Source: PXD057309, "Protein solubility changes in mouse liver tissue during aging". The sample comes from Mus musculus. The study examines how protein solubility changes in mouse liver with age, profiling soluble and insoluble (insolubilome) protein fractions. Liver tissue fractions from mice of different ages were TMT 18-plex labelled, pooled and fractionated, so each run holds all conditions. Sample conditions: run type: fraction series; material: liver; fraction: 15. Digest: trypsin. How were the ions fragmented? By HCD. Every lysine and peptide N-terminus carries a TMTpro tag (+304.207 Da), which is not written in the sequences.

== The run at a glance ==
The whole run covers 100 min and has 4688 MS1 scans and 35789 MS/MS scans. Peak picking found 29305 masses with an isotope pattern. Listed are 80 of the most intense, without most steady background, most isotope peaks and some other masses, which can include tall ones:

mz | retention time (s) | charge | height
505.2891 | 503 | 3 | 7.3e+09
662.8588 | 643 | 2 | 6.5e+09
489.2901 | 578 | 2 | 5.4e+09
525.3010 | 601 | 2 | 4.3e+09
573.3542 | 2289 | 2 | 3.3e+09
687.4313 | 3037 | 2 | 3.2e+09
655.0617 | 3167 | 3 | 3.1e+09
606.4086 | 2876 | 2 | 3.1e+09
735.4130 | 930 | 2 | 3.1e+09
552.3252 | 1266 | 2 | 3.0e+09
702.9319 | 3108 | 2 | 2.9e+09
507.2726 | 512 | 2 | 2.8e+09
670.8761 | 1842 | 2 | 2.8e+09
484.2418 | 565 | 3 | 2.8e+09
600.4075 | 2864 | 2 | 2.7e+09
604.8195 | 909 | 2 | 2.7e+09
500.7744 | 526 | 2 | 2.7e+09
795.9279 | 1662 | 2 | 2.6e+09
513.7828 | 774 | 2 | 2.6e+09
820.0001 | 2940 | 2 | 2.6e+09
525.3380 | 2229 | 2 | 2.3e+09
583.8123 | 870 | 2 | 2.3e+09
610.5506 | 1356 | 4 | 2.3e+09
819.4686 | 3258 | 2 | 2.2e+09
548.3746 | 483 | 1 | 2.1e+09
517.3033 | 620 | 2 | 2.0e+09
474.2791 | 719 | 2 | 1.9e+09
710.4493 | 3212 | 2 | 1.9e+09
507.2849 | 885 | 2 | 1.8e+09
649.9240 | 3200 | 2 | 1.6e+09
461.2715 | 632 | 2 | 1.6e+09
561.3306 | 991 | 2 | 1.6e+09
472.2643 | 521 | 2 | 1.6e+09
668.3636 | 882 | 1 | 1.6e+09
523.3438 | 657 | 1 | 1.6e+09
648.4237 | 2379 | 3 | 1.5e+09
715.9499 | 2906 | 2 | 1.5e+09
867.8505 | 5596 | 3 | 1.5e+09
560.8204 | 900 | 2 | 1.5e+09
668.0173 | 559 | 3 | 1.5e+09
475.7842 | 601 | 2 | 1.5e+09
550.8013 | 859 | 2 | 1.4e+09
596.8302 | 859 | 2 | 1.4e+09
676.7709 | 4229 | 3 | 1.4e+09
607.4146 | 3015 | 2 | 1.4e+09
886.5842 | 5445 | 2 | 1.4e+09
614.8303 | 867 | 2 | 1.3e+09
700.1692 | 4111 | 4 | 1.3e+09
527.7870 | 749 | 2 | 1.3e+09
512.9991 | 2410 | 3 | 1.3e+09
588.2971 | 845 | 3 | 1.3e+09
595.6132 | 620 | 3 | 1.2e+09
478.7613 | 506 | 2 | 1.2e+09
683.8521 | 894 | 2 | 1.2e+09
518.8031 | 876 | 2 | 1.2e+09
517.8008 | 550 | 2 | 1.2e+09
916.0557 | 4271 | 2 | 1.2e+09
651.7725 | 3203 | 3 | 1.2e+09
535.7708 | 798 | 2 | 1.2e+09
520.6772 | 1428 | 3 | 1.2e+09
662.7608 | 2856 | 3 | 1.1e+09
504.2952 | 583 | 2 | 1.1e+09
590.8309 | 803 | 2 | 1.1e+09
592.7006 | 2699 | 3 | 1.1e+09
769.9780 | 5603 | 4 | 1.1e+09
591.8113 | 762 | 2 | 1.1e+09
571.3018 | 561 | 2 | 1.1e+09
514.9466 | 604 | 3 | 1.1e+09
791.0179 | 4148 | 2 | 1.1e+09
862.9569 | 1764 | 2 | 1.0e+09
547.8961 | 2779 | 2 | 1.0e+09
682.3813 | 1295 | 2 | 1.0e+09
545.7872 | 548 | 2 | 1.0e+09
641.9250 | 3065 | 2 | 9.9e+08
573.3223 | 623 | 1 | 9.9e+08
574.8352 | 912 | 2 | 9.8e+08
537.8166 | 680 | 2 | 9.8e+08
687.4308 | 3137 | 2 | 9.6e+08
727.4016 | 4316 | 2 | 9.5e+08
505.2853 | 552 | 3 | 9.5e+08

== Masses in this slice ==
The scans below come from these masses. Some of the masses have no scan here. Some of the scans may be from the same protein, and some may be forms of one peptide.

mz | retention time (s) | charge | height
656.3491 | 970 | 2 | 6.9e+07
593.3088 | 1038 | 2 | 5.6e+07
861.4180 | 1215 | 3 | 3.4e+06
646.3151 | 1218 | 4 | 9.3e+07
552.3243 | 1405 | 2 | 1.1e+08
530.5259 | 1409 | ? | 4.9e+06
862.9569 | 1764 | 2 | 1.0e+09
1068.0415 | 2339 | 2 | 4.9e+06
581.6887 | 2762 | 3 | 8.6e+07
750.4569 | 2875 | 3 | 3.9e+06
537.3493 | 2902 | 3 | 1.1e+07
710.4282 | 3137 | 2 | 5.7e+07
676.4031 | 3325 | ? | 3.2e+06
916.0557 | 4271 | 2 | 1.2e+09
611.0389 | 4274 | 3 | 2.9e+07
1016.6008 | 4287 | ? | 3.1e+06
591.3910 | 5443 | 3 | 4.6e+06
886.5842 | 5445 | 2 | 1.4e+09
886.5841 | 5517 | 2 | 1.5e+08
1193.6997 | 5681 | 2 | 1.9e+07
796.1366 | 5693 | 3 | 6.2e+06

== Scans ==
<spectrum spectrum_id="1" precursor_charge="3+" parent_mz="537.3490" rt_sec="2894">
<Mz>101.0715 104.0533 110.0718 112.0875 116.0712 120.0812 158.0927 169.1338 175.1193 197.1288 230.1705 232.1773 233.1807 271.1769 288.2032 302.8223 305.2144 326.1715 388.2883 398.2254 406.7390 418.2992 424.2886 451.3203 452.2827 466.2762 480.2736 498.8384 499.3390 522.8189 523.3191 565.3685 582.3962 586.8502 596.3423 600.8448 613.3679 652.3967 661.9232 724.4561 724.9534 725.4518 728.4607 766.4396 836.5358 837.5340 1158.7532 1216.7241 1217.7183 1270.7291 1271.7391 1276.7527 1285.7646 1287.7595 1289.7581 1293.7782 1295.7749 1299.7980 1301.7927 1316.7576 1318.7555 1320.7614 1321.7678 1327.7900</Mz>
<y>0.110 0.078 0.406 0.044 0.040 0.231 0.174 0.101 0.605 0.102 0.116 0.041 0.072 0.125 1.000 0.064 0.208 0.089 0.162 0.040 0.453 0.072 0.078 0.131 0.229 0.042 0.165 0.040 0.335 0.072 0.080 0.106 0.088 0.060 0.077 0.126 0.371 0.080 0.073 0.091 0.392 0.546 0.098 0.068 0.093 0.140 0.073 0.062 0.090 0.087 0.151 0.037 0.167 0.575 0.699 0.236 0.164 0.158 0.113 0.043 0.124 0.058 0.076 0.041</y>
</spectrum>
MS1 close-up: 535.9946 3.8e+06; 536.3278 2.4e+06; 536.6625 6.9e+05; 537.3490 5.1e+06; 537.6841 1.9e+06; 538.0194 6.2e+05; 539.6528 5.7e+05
Annotation:
175.1193 y1 +R
288.2032 y2 +L
613.3679 y5 +PVE
1158.7532 y7 +LK
452.2827 b1 +F
565.3685 b2 +L
499.3390 b3²⁺ +K
661.9232 b6²⁺ +PVE
158.0927 y1-NH3
271.1769 y2-NH3
596.3423 y5-NH3
424.2886 a1
326.1715 PVE internal
112.0875 R-NH3 immonium
120.0812 F immonium
305.2144 tag ion
Assignment: FLKPVELR (high, 99%)
Source protein: Tight junction protein 1 (Tjp1, P39447)

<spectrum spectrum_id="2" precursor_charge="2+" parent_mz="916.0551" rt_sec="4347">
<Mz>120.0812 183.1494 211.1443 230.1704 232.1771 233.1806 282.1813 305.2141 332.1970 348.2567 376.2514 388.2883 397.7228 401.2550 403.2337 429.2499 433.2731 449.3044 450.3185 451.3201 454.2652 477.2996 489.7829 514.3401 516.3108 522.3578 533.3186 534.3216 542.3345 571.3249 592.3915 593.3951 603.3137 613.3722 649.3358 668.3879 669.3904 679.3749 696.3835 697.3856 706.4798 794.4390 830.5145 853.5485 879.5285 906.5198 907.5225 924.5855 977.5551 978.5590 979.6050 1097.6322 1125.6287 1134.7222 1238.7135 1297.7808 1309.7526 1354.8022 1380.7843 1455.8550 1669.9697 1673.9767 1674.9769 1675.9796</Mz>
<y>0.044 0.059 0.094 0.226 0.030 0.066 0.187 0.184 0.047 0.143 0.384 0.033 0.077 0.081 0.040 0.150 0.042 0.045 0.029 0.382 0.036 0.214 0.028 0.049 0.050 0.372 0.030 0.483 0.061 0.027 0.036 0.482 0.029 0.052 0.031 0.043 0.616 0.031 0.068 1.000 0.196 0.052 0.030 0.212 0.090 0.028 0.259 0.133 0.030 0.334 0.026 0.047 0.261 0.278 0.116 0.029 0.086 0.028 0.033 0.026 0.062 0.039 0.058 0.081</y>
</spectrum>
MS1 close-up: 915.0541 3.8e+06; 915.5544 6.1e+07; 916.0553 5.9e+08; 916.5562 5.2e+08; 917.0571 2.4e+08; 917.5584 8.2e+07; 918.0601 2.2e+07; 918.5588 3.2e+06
Annotation:
451.3201 y1 +K
522.3578 y2 +A
593.3951 y3 +A
706.4798 y4 +I
853.5485 y5 +F
924.5855 y6 +A
1134.7222 y8 +PL
1297.7808 y9 +Y
1354.8022 y10 +G
1455.8550 y11 +T
376.2514 b1 +A
477.2996 b2 +T
534.3216 b3 +G
697.3856 b4 +Y
794.4390 b5 +P
907.5225 b6 +L
978.5590 b7 +A
1125.6287 b8 +F
1238.7135 b9 +I
1309.7526 b10 +A
1380.7843 b11 +A
669.3904 y10-NH3²⁺
516.3108 b3-H2O
679.3749 b4-H2O
348.2567 a1
449.3044 a2
879.5285 a6
1097.6322 a8
183.1494 PL-CO internal
211.1443 PL internal
282.1813 PLA internal
332.1970 LAF internal
403.2337 AFIA internal
429.2499 PLAF internal
542.3345 PLAFI internal
613.3722 PLAFIA internal
120.0812 F immonium
305.2141 tag ion
Assignment: ATGYPLAFIAAK (high, 99%)
Source protein: Carbamoyl-phosphate synthase [ammonia], mitochondrial (Cps1, Q8C196)

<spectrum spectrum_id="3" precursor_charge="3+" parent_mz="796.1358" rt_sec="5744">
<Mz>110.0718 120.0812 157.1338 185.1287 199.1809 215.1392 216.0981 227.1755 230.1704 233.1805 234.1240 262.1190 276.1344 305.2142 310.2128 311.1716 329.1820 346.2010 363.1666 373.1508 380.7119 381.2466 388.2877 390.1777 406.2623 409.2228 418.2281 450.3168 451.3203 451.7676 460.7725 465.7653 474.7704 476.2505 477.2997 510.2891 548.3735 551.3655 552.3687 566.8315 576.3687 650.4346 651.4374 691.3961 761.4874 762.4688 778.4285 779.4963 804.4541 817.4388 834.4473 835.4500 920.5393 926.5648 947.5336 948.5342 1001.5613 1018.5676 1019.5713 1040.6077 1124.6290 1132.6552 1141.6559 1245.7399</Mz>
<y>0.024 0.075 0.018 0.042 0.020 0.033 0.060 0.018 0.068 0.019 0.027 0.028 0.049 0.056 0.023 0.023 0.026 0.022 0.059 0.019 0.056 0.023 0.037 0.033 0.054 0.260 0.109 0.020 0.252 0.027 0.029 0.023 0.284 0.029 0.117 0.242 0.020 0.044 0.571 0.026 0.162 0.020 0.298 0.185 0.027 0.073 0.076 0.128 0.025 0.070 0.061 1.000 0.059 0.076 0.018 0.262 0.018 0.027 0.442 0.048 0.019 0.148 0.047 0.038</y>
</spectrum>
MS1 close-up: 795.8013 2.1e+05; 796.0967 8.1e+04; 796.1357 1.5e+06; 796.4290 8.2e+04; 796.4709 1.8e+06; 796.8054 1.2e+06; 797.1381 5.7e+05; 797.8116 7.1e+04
Annotation:
451.3203 y1 +K
552.3687 y2 +T
651.4374 y3 +V
779.4963 y4 +Q
926.5648 y5 +F
1040.6077 y6 +N
1141.6559 y7 +T
406.2623 b1 +T
477.2997 b2 +A
576.3687 b3 +V
691.3961 b4 +D
778.4285 b5 +S
835.4500 b6 +G
948.5342 b7 +I
1019.5713 b8 +A
1132.6552 b9 +L
1245.7399 b10 +L
761.4874 y4-H2O
762.4688 y4-NH3
381.2466 y4-H2O²⁺
1124.6290 y7-NH3
817.4388 b6-H2O
1001.5613 b8-H2O
548.3735 a3
920.5393 a7
157.1338 IA-CO internal
185.1287 IA internal
199.1809 LL-CO internal
215.1392 LT internal
216.0981 TN internal
227.1755 LL internal
234.1240 NF-CO internal
262.1190 NF internal
276.1344 FQ internal
311.1716 LTN-H2O internal
329.1820 LTN internal
363.1666 TNF internal
390.1777 NFQ internal
476.2505 LTNF internal
120.0812 F immonium
305.2142 tag ion
Assignment: TAVDSGIALLTNFQVTK (high, 99%)
Source protein: Carbamoyl-phosphate synthase [ammonia], mitochondrial (Cps1, Q8C196)

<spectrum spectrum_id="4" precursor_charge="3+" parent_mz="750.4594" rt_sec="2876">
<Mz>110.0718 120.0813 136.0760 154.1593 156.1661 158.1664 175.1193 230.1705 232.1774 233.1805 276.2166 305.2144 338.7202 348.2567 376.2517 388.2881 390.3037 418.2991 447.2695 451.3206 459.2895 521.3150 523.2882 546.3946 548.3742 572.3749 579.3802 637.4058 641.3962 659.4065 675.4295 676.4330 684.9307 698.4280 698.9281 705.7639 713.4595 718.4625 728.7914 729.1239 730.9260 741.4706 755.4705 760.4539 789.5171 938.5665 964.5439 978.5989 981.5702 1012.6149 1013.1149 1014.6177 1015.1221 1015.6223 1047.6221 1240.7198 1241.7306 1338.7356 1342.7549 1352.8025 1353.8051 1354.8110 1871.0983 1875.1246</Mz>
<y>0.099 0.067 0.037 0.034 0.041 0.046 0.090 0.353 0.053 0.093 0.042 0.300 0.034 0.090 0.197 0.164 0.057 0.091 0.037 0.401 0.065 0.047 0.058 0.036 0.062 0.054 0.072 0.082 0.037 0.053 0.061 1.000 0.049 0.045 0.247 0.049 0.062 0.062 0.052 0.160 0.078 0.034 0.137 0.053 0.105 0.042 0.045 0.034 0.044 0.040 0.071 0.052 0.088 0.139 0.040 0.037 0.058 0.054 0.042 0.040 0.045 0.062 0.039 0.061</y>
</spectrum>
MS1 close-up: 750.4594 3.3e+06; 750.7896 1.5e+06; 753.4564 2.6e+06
Annotation:
451.3206 y1 +K
579.3802 y2 +Q
676.4330 y3 +P
338.7202 y3²⁺
789.5171 y4 +I
713.4595 y7²⁺ +GFK
376.2517 b1 +A
523.2882 b2 +M[Oxidation]
730.9260 b8²⁺
659.4065 y3-NH3
755.4705 y8-NH3²⁺
459.2895 b2-CH4SO
572.3749 b3-CH4SO
760.4539 b5-CH4SO
964.5439 b7-CH4SO
348.2567 a1
729.1239 prec-CH4SO³⁺
120.0813 F immonium
305.2144 tag ion
Assignment: AM[Oxidation]LSTGFKIPQK (high, 99%)
Source protein: Carbamoyl-phosphate synthase [ammonia], mitochondrial (Cps1, Q8C196)

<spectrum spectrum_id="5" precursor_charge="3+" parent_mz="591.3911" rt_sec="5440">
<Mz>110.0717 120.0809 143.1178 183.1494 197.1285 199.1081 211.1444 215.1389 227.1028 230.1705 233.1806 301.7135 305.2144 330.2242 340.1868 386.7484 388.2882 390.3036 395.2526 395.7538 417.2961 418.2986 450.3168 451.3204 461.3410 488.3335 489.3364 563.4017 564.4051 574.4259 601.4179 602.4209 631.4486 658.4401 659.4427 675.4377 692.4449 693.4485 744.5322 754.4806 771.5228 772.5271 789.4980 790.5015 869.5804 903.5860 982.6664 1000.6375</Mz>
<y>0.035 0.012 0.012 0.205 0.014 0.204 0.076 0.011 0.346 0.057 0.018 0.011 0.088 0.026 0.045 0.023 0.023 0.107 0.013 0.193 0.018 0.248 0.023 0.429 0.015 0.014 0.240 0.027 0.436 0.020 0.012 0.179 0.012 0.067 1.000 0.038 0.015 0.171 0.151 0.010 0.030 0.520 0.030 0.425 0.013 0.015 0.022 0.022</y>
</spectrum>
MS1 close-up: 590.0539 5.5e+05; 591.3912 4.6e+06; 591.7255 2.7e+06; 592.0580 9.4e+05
Annotation:
451.3204 y1 +K
564.4051 y2 +I
693.4485 y3 +E
790.5015 y4 +P
395.7538 y4²⁺
903.5860 y5 +L
1000.6375 y6 +P
418.2986 b1 +I
489.3364 b2 +A
602.4209 b3 +L
659.4427 b4 +G
772.5271 b5 +I
869.5804 b6 +P
982.6664 b7 +L
675.4377 y3-H2O
386.7484 y4-H2O²⁺
390.3036 a1
461.3410 a2
574.4259 a3
631.4486 a4
744.5322 a5
183.1494 IP-CO internal
199.1081 PE-CO internal
211.1444 IP internal
227.1028 PE internal
340.1868 LPE internal
305.2144 tag ion
Assignment: IALGIPLPEIK (high, 99%)
Source protein: Carbamoyl-phosphate synthase [ammonia], mitochondrial (Cps1, Q8C196)

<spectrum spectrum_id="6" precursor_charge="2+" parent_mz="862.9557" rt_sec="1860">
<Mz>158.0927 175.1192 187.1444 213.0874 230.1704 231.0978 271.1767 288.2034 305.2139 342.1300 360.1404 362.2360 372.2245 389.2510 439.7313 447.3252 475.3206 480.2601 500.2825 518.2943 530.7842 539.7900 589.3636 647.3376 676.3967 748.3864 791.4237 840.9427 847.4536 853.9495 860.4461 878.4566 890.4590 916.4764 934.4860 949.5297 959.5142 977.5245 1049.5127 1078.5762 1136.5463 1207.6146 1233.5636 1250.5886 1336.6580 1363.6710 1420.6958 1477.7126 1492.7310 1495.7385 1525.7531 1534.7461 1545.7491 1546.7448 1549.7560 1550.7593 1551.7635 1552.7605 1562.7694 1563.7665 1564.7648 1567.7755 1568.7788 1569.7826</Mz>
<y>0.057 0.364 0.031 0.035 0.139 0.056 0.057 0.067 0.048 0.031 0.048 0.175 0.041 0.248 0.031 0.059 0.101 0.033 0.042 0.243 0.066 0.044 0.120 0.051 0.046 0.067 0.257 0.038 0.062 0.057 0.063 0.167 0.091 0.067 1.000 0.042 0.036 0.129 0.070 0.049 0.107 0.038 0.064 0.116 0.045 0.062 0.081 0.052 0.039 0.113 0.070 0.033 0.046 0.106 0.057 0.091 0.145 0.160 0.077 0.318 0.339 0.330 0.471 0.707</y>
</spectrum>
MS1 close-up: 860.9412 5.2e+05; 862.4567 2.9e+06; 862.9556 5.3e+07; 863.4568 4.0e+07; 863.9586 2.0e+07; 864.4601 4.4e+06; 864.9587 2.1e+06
Annotation:
175.1192 y1 +R
288.2034 y2 +L
389.2510 y3 +T
518.2943 y4 +E
647.3376 y5 +E
748.3864 y6 +T
847.4536 y7 +V
934.4860 y8 +S
1049.5127 y9 +D
1136.5463 y10 +S
1250.5886 y11 +N
1363.6710 y12 +L
362.2360 b1 +G
475.3206 b2 +L
589.3636 b3 +N
676.3967 b4 +S
791.4237 b5 +D
878.4566 b6 +S
977.5245 b7 +V
1078.5762 b8 +T
1207.6146 b9 +E
1336.6580 b10 +E
158.0927 y1-NH3
271.1767 y2-NH3
372.2245 y3-NH3
500.2825 y4-H2O
916.4764 y8-H2O
1233.5636 y11-NH3
860.4461 b6-H2O
959.5142 b7-H2O
447.3252 a2
949.5297 a7
853.9495 prec-H2O²⁺
213.0874 TE-H2O internal
231.0978 TE internal
342.1300 TEE-H2O internal
360.1404 TEE internal
305.2139 tag ion
Assignment: GLNSDSVTEETLR (high, 99%)
Source protein: Carbamoyl-phosphate synthase [ammonia], mitochondrial (Cps1, Q8C196)

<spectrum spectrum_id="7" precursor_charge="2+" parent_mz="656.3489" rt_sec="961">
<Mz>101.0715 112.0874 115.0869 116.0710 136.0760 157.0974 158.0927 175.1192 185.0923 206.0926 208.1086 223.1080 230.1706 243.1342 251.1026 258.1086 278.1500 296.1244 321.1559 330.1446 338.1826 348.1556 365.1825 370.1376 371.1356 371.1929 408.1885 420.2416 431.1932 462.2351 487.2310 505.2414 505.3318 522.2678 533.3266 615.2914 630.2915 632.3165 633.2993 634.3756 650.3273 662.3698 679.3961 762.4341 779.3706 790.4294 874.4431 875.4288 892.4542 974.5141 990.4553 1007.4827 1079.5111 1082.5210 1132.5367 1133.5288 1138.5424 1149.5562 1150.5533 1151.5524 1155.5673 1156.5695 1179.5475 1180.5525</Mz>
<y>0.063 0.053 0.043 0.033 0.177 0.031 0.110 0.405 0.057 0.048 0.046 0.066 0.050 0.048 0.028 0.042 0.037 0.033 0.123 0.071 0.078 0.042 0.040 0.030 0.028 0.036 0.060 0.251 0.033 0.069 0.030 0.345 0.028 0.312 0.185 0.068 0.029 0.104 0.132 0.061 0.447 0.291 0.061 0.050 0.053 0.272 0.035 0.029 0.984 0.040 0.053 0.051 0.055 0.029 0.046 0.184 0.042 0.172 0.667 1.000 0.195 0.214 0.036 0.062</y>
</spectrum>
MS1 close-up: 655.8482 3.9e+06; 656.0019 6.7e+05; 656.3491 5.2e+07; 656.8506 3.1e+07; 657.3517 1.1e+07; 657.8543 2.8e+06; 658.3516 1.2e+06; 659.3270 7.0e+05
Annotation:
175.1192 y1 +R
338.1826 y2 +Y
522.2678 y4 +PS
650.3273 y5 +Q
779.3706 y6 +E
892.4542 y7 +L
420.2416 b1 +D
533.3266 b2 +L
662.3698 b3 +E
790.4294 b4 +Q
974.5141 b6 +PS
158.0927 y1-NH3
321.1559 y2-NH3
408.1885 y3-NH3
505.2414 y4-NH3
632.3165 y5-H2O
633.2993 y5-NH3
874.4431 y7-H2O
875.4288 y7-NH3
505.3318 a2
634.3756 a3
762.4341 a4
157.0974 PS-CO internal
185.0923 PS internal
223.1080 SY-CO internal
243.1342 LE internal
251.1026 SY internal
258.1086 EQ internal
330.1446 PSY-H2O internal
348.1556 PSY internal
371.1929 LEQ internal
101.0715 Q immonium
112.0874 R-NH3 immonium
136.0760 Y immonium
Assignment: DLEQPSYR (high, 99%)
Source protein: Tight junction protein 1 (Tjp1, P39447)

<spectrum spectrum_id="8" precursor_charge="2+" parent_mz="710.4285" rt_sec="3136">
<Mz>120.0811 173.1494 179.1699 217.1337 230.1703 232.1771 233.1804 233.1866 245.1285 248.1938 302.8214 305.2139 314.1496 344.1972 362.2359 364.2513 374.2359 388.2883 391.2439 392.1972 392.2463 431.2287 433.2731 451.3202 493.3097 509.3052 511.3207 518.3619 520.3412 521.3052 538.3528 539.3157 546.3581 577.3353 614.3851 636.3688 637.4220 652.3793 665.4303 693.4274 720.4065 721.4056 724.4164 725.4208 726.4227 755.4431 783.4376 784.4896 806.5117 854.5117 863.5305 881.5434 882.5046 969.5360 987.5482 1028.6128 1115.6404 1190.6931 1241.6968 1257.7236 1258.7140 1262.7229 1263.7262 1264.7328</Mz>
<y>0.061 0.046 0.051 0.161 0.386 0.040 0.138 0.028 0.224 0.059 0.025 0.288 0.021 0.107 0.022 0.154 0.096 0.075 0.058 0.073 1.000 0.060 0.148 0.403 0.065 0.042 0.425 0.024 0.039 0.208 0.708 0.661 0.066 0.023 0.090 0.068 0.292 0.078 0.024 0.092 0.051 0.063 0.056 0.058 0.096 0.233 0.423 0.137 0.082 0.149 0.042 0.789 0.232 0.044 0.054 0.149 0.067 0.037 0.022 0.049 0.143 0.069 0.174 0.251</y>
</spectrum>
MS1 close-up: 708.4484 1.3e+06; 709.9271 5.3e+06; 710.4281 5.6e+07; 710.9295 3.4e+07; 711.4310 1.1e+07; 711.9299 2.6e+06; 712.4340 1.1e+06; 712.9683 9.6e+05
Annotation:
451.3202 y1 +K
538.3528 y2 +S
637.4220 y3 +V
784.4896 y4 +F
881.5434 y5 +P
1028.6128 y6 +F
392.2463 b1 +S
539.3157 b2 +F
636.3688 b3 +P
783.4376 b4 +F
882.5046 b5 +V
969.5360 b6 +S
520.3412 y2-H2O
863.5305 y5-H2O
521.3052 b2-H2O
364.2513 a1
511.3207 a2
755.4431 a4
854.5117 a5
217.1337 FP-CO internal
245.1285 FP internal
344.1972 PFV internal
392.1972 FPF internal
431.2287 PFVS internal
120.0811 F immonium
305.2139 tag ion
Assignment: SFPFVSK (high, 99%)
Source protein: Carbamoyl-phosphate synthase [ammonia], mitochondrial (Cps1, Q8C196) (or a close relative)

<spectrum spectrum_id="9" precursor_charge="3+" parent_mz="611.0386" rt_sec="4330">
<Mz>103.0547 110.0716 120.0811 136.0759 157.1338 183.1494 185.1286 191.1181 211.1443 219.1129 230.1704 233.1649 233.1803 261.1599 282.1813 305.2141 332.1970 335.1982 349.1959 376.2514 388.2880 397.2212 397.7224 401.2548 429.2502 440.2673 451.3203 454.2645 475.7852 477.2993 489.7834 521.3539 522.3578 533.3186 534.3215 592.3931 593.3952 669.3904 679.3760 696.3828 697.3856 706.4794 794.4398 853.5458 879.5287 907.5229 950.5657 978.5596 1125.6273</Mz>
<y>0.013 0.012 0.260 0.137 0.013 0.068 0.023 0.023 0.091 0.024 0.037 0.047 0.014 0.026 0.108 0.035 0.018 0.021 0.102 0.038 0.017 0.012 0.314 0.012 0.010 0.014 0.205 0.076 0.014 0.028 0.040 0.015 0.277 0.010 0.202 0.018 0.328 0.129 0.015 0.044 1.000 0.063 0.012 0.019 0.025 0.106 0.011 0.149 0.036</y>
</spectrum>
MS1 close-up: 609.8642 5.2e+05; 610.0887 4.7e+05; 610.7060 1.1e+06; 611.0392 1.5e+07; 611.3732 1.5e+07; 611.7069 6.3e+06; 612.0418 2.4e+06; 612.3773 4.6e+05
The same neutral mass as scan 2, at another charge and at about the same time. Recurring here: that scan's b6, b7, b8, y1, y2, y3, y4 and y5.
Annotation:
451.3203 y1 +K
522.3578 y2 +A
593.3952 y3 +A
706.4794 y4 +I
853.5458 y5 +F
376.2514 b1 +A
477.2993 b2 +T
534.3215 b3 +G
697.3856 b4 +Y
794.4398 b5 +P
907.5229 b6 +L
978.5596 b7 +A
1125.6273 b8 +F
669.3904 y10-NH3²⁺
679.3760 b4-H2O
879.5287 a6
950.5657 a7
157.1338 LA-CO internal
183.1494 PL-CO internal
185.1286 LA internal
191.1181 AF-CO internal
211.1443 PL internal
219.1129 AF internal
233.1649 FI-CO internal
261.1599 FI internal
282.1813 PLA internal
332.1970 LAF internal
429.2502 PLAF internal
120.0811 F immonium
136.0759 Y immonium
305.2141 tag ion
Assignment: ATGYPLAFIAAK (high, 99%)
Source protein: Carbamoyl-phosphate synthase [ammonia], mitochondrial (Cps1, Q8C196)

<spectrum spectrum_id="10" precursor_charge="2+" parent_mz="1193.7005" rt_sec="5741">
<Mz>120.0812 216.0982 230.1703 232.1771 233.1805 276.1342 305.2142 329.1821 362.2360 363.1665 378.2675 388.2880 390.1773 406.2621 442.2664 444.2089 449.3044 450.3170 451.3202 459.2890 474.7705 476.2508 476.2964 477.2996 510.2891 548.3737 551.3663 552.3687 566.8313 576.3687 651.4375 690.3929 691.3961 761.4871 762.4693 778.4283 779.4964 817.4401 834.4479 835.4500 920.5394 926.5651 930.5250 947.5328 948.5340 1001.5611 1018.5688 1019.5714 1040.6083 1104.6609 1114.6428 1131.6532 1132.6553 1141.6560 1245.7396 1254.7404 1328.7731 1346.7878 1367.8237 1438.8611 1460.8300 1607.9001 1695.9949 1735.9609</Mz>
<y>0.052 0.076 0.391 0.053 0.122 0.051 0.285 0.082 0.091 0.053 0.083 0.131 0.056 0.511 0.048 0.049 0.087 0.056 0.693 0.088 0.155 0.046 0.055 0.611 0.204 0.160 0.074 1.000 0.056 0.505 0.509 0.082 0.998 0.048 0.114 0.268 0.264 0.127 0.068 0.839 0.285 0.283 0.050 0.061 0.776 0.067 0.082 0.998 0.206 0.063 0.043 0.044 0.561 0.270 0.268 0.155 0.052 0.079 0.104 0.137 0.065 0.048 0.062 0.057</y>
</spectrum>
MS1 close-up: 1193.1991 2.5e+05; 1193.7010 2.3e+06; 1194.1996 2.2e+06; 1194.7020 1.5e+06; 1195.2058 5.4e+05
Same neutral mass as scan 3, in a different charge state and at about the same time. Recurring here: that scan's b10, y1, y2, y3, y4, y5, y6 and y7.
Annotation:
451.3202 y1 +K
552.3687 y2 +T
651.4375 y3 +V
779.4964 y4 +Q
926.5651 y5 +F
1040.6083 y6 +N
1141.6560 y7 +T
1254.7404 y8 +L
1367.8237 y9 +L
1438.8611 y10 +A
1695.9949 y13 +SGI
406.2621 b1 +T
477.2996 b2 +A
576.3687 b3 +V
691.3961 b4 +D
778.4283 b5 +S
835.4500 b6 +G
948.5340 b7 +I
1019.5714 b8 +A
1132.6553 b9 +L
1245.7396 b10 +L
1346.7878 b11 +T
1460.8300 b12 +N
1607.9001 b13 +F
1735.9609 b14 +Q
761.4871 y4-H2O
762.4693 y4-NH3
459.2890 b2-H2O
817.4401 b6-H2O
930.5250 b7-H2O
1001.5611 b8-H2O
1114.6428 b9-H2O
1328.7731 b11-H2O
378.2675 a1
449.3044 a2
548.3737 a3
920.5394 a7
1104.6609 a9
216.0982 TN internal
276.1342 FQ internal
329.1821 LTN internal
363.1665 TNF internal
390.1773 NFQ internal
442.2664 LLTN internal
476.2508 LTNF internal
120.0812 F immonium
305.2142 tag ion
Assignment: TAVDSGIALLTNFQVTK (high, 99%)
Source protein: Carbamoyl-phosphate synthase [ammonia], mitochondrial (Cps1, Q8C196)

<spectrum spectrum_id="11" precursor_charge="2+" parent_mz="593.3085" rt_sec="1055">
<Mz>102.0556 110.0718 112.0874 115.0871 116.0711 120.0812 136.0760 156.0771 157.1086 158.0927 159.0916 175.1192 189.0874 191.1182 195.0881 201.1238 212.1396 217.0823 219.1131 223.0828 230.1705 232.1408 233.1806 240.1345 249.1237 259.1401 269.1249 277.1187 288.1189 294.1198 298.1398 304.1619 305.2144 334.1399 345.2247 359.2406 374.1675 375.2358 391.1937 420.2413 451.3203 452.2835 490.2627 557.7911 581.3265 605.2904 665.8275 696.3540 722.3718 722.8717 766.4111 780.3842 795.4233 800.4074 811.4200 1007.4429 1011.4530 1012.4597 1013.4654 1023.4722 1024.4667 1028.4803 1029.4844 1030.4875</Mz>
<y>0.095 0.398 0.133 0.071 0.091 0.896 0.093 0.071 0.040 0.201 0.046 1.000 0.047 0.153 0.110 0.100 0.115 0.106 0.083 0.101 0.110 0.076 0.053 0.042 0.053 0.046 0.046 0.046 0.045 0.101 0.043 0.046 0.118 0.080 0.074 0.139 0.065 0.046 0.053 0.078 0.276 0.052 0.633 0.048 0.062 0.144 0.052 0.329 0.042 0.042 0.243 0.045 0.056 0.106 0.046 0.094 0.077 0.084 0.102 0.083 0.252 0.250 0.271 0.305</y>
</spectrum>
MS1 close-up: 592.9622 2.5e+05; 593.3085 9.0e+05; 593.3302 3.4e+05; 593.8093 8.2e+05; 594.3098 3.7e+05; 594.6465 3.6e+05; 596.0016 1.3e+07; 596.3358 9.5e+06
Annotation:
175.1192 y1 +R
304.1619 y2 +E
391.1937 y3 +S
490.2627 y4 +V
605.2904 y5 +D
452.2835 b1 +F
581.3265 b2 +E
696.3540 b3 +D
795.4233 b4 +V
157.1086 y1-H2O
158.0927 y1-NH3
374.1675 y3-NH3
102.0556 E immonium
112.0874 R-NH3 immonium
120.0812 F immonium
305.2144 tag ion
Assignment: FEDVSER (high, 99%)
Source protein: Glutathione synthetase (Gss, P51855)

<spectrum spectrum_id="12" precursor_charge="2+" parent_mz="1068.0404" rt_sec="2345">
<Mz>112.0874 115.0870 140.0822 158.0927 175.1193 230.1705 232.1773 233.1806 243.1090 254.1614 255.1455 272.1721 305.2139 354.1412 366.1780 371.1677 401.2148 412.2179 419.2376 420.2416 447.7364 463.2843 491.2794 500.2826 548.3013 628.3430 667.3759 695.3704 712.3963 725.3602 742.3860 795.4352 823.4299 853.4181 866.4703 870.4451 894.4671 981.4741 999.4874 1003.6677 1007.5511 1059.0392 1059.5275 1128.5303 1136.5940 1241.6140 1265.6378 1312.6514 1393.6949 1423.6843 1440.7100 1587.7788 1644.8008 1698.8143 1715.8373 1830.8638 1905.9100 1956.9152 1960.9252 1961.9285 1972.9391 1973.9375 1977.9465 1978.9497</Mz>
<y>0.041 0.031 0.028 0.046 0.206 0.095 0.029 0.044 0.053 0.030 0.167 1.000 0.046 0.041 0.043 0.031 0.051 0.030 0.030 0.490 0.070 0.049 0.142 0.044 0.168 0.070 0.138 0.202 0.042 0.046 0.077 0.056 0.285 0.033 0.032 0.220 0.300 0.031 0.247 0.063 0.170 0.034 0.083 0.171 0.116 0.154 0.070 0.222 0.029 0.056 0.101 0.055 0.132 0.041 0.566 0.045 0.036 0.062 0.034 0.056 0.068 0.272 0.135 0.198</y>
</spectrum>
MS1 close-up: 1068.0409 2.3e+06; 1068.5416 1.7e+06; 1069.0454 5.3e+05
Annotation:
175.1193 y1 +R
272.1721 y2 +P
401.2148 y3 +E
500.2826 y4 +V
628.3430 y5 +Q
742.3860 y6 +N
870.4451 y7 +Q
999.4874 y8 +E
1128.5303 y9 +E
1241.6140 y10 +L
1312.6514 y11 +A
1440.7100 y12 +Q
1587.7788 y13 +F
1644.8008 y14 +G
1715.8373 y15 +A
420.2416 b1 +D
491.2794 b2 +A
548.3013 b3 +G
695.3704 b4 +F
823.4299 b5 +Q
894.4671 b6 +A
1007.5511 b7 +L
1136.5940 b8 +E
1265.6378 b9 +E
1393.6949 b10 +Q
158.0927 y1-NH3
254.1614 y2-H2O
255.1455 y2-NH3
725.3602 y6-NH3
853.4181 y7-NH3
981.4741 y8-H2O
1423.6843 y12-NH3
1698.8143 y15-NH3
463.2843 a2
667.3759 a4
795.4352 a5
866.4703 a6
1059.0392 prec-H2O²⁺
1059.5275 prec-NH3²⁺
243.1090 QN internal
371.1677 QNQ internal
112.0874 R-NH3 immonium
305.2139 tag ion
Assignment: DAGFQALEEQNQVEPR (high, 99%)
Source protein: Golgi integral membrane protein 4 (Golim4, Q8BXA1)

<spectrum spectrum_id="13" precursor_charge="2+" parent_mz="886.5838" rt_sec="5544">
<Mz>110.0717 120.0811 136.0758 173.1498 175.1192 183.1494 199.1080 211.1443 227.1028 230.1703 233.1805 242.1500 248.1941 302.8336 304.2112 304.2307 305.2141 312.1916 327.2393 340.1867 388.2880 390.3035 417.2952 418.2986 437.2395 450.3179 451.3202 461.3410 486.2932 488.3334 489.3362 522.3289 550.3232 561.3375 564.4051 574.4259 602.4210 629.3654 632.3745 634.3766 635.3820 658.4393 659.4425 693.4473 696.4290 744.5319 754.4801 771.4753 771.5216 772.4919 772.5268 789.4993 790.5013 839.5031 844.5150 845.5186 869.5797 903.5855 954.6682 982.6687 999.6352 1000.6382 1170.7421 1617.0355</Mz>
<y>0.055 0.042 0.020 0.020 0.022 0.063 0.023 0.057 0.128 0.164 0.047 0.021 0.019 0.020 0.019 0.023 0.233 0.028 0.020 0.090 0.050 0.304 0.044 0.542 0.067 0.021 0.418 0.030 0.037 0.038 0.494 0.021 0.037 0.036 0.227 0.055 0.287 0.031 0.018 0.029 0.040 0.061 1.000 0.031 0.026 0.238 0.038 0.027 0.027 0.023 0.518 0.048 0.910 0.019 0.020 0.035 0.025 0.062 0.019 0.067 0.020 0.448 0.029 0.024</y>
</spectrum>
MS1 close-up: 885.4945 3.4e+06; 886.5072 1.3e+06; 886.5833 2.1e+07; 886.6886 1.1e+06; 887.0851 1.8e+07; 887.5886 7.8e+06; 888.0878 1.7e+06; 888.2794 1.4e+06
The same neutral mass as scan 5, in a different charge state, but 2 min later. Shared peaks include that scan's b6, b7, y1, y2, y3, y4, y5 and y6.
Annotation:
451.3202 y1 +K
564.4051 y2 +I
693.4473 y3 +E
790.5013 y4 +P
903.5855 y5 +L
1000.6382 y6 +P
1170.7421 y8 +GI
418.2986 b1 +I
489.3362 b2 +A
602.4210 b3 +L
659.4425 b4 +G
772.5268 b5 +I
869.5797 b6 +P
982.6687 b7 +L
772.4919 y4-H2O
390.3035 a1
461.3410 a2
574.4259 a3
744.5319 a5
954.6682 a7
183.1494 IP-CO internal
199.1080 PE-CO internal
211.1443 IP internal
227.1028 PE internal
242.1500 ALG internal
340.1867 LPE internal
437.2395 PLPE internal
550.3232 PLPEI internal
305.2141 tag ion
Assignment: IALGIPLPEIK (high, 99%)
Source protein: Carbamoyl-phosphate synthase [ammonia], mitochondrial (Cps1, Q8C196)

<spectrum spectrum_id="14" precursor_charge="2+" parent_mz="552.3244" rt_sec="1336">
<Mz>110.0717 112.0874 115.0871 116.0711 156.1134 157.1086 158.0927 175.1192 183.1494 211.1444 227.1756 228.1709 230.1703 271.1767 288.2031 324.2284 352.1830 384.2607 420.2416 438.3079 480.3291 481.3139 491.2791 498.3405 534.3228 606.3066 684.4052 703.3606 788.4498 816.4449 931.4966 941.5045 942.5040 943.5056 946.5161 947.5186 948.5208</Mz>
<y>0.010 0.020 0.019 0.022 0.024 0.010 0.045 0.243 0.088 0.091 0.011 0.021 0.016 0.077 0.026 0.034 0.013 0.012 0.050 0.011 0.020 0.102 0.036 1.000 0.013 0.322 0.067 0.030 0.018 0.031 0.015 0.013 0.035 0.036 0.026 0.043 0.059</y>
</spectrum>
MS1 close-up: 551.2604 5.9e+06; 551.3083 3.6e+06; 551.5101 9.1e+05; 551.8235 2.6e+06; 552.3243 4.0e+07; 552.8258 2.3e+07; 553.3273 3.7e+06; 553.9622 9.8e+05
Annotation:
175.1192 y1 +R
288.2031 y2 +L
498.3405 y4 +PI
684.4052 y6 +AD
420.2416 b1 +D
491.2791 b2 +A
606.3066 b3 +D
703.3606 b4 +P
816.4449 b5 +I
157.1086 y1-H2O
158.0927 y1-NH3
271.1767 y2-NH3
384.2607 y3-NH3
480.3291 y4-H2O
481.3139 y4-NH3
788.4498 a5
183.1494 PI-CO internal
211.1444 PI internal
227.1756 IL internal
324.2284 PIL internal
112.0874 R-NH3 immonium
Assignment: DADPILR (high, 99%)
Source protein: Carbamoyl-phosphate synthase [ammonia], mitochondrial (Cps1, Q8C196)

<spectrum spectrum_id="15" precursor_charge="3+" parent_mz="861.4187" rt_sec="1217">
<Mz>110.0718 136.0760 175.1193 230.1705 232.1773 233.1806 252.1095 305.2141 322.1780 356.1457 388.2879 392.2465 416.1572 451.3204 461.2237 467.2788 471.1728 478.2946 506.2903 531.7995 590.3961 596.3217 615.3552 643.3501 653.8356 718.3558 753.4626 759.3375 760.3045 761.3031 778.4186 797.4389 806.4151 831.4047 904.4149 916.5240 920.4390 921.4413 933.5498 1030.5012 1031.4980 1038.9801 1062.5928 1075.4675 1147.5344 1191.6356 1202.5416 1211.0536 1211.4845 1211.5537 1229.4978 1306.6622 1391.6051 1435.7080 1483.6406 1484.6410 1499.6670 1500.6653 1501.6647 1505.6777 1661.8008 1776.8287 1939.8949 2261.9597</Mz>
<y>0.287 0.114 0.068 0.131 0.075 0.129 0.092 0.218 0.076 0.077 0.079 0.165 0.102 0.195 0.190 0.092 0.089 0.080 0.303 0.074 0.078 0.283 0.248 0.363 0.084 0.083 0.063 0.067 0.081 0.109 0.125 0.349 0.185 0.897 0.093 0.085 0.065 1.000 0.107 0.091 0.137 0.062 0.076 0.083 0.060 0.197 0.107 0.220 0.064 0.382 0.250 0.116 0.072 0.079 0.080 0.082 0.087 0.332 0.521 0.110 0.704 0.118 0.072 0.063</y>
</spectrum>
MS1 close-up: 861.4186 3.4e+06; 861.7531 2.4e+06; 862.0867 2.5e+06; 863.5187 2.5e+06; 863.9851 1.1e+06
Annotation:
451.3204 y1 +K
933.5498 y4 +YYR
467.2788 y4²⁺
1062.5928 y5 +E
531.7995 y5²⁺
1191.6356 y6 +E
596.3217 y6²⁺
1306.6622 y7 +D
653.8356 y7²⁺
1435.7080 y8 +E
718.3558 y8²⁺
1661.8008 y10 +PE
831.4047 y10²⁺
1776.8287 y11 +D
1939.8949 y12 +Y
1038.9801 y13²⁺ +H
392.2465 b1 +S
506.2903 b2 +N
643.3501 b3 +H
322.1780 b3²⁺
806.4151 b4 +Y
921.4413 b5 +D
461.2237 b5²⁺
1147.5344 b7 +PE
1391.6051 b9 +ED
590.3961 y2-NH3
753.4626 y3-NH3
916.5240 y4-NH3
904.4149 b5-NH3
478.2946 a2
615.3552 a3
778.4186 a4
252.1095 NH internal
356.1457 PEE internal
416.1572 HYD internal
471.1728 DPEE internal
110.0718 H immonium
136.0760 Y immonium
305.2141 tag ion
Assignment: SNHYDPEEDEEYYRK (high, 99%)
Source protein: Tight junction protein 1 (Tjp1, P39447)

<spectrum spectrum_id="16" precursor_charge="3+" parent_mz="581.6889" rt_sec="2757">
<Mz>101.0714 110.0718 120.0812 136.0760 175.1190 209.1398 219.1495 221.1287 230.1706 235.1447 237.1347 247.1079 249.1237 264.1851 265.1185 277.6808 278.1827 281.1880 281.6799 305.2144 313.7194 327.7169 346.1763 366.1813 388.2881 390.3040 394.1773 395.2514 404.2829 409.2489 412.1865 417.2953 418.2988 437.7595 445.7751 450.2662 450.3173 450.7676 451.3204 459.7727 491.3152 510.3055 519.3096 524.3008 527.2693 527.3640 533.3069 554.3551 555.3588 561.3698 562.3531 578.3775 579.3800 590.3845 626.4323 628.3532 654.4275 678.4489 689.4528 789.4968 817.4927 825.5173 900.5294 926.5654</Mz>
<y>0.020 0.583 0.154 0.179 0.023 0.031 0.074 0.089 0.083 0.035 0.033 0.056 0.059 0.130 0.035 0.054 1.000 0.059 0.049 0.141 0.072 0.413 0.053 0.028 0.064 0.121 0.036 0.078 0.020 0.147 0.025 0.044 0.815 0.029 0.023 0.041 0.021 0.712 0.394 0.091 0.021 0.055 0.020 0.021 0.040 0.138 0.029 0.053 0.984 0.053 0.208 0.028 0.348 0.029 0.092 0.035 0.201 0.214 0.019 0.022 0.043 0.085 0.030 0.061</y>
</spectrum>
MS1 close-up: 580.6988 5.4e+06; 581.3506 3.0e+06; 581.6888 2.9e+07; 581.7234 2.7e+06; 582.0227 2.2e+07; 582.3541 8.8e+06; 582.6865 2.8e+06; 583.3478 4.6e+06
Annotation:
451.3204 y1 +K
579.3800 y2 +Q
678.4489 y3 +V
825.5173 y4 +F
926.5654 y5 +T
418.2988 b1 +I
555.3588 b2 +H
278.1827 b2²⁺
654.4275 b3 +V
327.7169 b3²⁺
817.4927 b4 +Y
409.2489 b4²⁺
459.7727 b5²⁺ +T
533.3069 b6²⁺ +F
561.3698 y2-H2O
562.3531 y2-NH3
281.6799 y2-NH3²⁺
900.5294 b5-H2O
450.7676 b5-H2O²⁺
524.3008 b6-H2O²⁺
390.3040 a1
527.3640 a2
626.4323 a3
789.4968 a4
209.1398 HV-CO internal
221.1287 TF-CO internal
237.1347 HV internal
247.1079 YT-H2O internal
249.1237 TF internal
265.1185 YT internal
394.1773 YTF-H2O internal
412.1865 YTF internal
101.0714 Q immonium
110.0718 H immonium
120.0812 F immonium
136.0760 Y immonium
305.2144 tag ion
Assignment: IHVYTFVQK (high, 99%)
Source protein: Ectonucleoside triphosphate diphosphohydrolase 5 (Entpd5, Q9WUZ9)

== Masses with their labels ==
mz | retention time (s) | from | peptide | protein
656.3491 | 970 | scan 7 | DLEQPSYR | Tjp1
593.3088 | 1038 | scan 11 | FEDVSER | Gss
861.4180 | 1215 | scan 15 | SNHYDPEEDEEYYRK | Tjp1
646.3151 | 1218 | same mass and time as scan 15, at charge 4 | SNHYDPEEDEEYYRK | Tjp1
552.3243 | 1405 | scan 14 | DADPILR | Cps1
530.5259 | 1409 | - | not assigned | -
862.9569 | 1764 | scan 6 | GLNSDSVTEETLR | Cps1
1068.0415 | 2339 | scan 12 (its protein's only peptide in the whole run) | DAGFQALEEQNQVEPR | Golim4 (rests on one peptide)
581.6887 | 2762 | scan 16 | IHVYTFVQK | Entpd5
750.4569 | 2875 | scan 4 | AM[Oxidation]LSTGFKIPQK | Cps1
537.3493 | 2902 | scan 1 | FLKPVELR | Tjp1
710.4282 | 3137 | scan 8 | SFPFVSK | Cps1 (or a close relative)
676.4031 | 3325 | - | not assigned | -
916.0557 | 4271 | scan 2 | ATGYPLAFIAAK | Cps1
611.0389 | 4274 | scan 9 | ATGYPLAFIAAK | Cps1
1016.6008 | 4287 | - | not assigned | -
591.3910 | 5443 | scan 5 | IALGIPLPEIK | Cps1
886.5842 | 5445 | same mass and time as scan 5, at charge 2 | IALGIPLPEIK | Cps1
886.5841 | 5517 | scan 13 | IALGIPLPEIK | Cps1
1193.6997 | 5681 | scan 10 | TAVDSGIALLTNFQVTK | Cps1
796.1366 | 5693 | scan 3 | TAVDSGIALLTNFQVTK | Cps1

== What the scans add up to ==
- Scans 1, 7 and 15: 3 peptides of Tight junction protein 1 (Tjp1, P39447). These scans cover residues 1053-1060, 1342-1356 and 1704-1711 of its 1745 residues.
- Scans 2, 3, 4, 5, 6, 8, 9, 10, 13 and 14: 7 peptides of Carbamoyl-phosphate synthase [ammonia], mitochondrial (Cps1, Q8C196). These scans cover residues 729-751, 893-905, 1263-1269, 1320-1326, 1349-1360 and 1455-1471 of its 1500 residues. 1 of the peptides could also come from a close relative.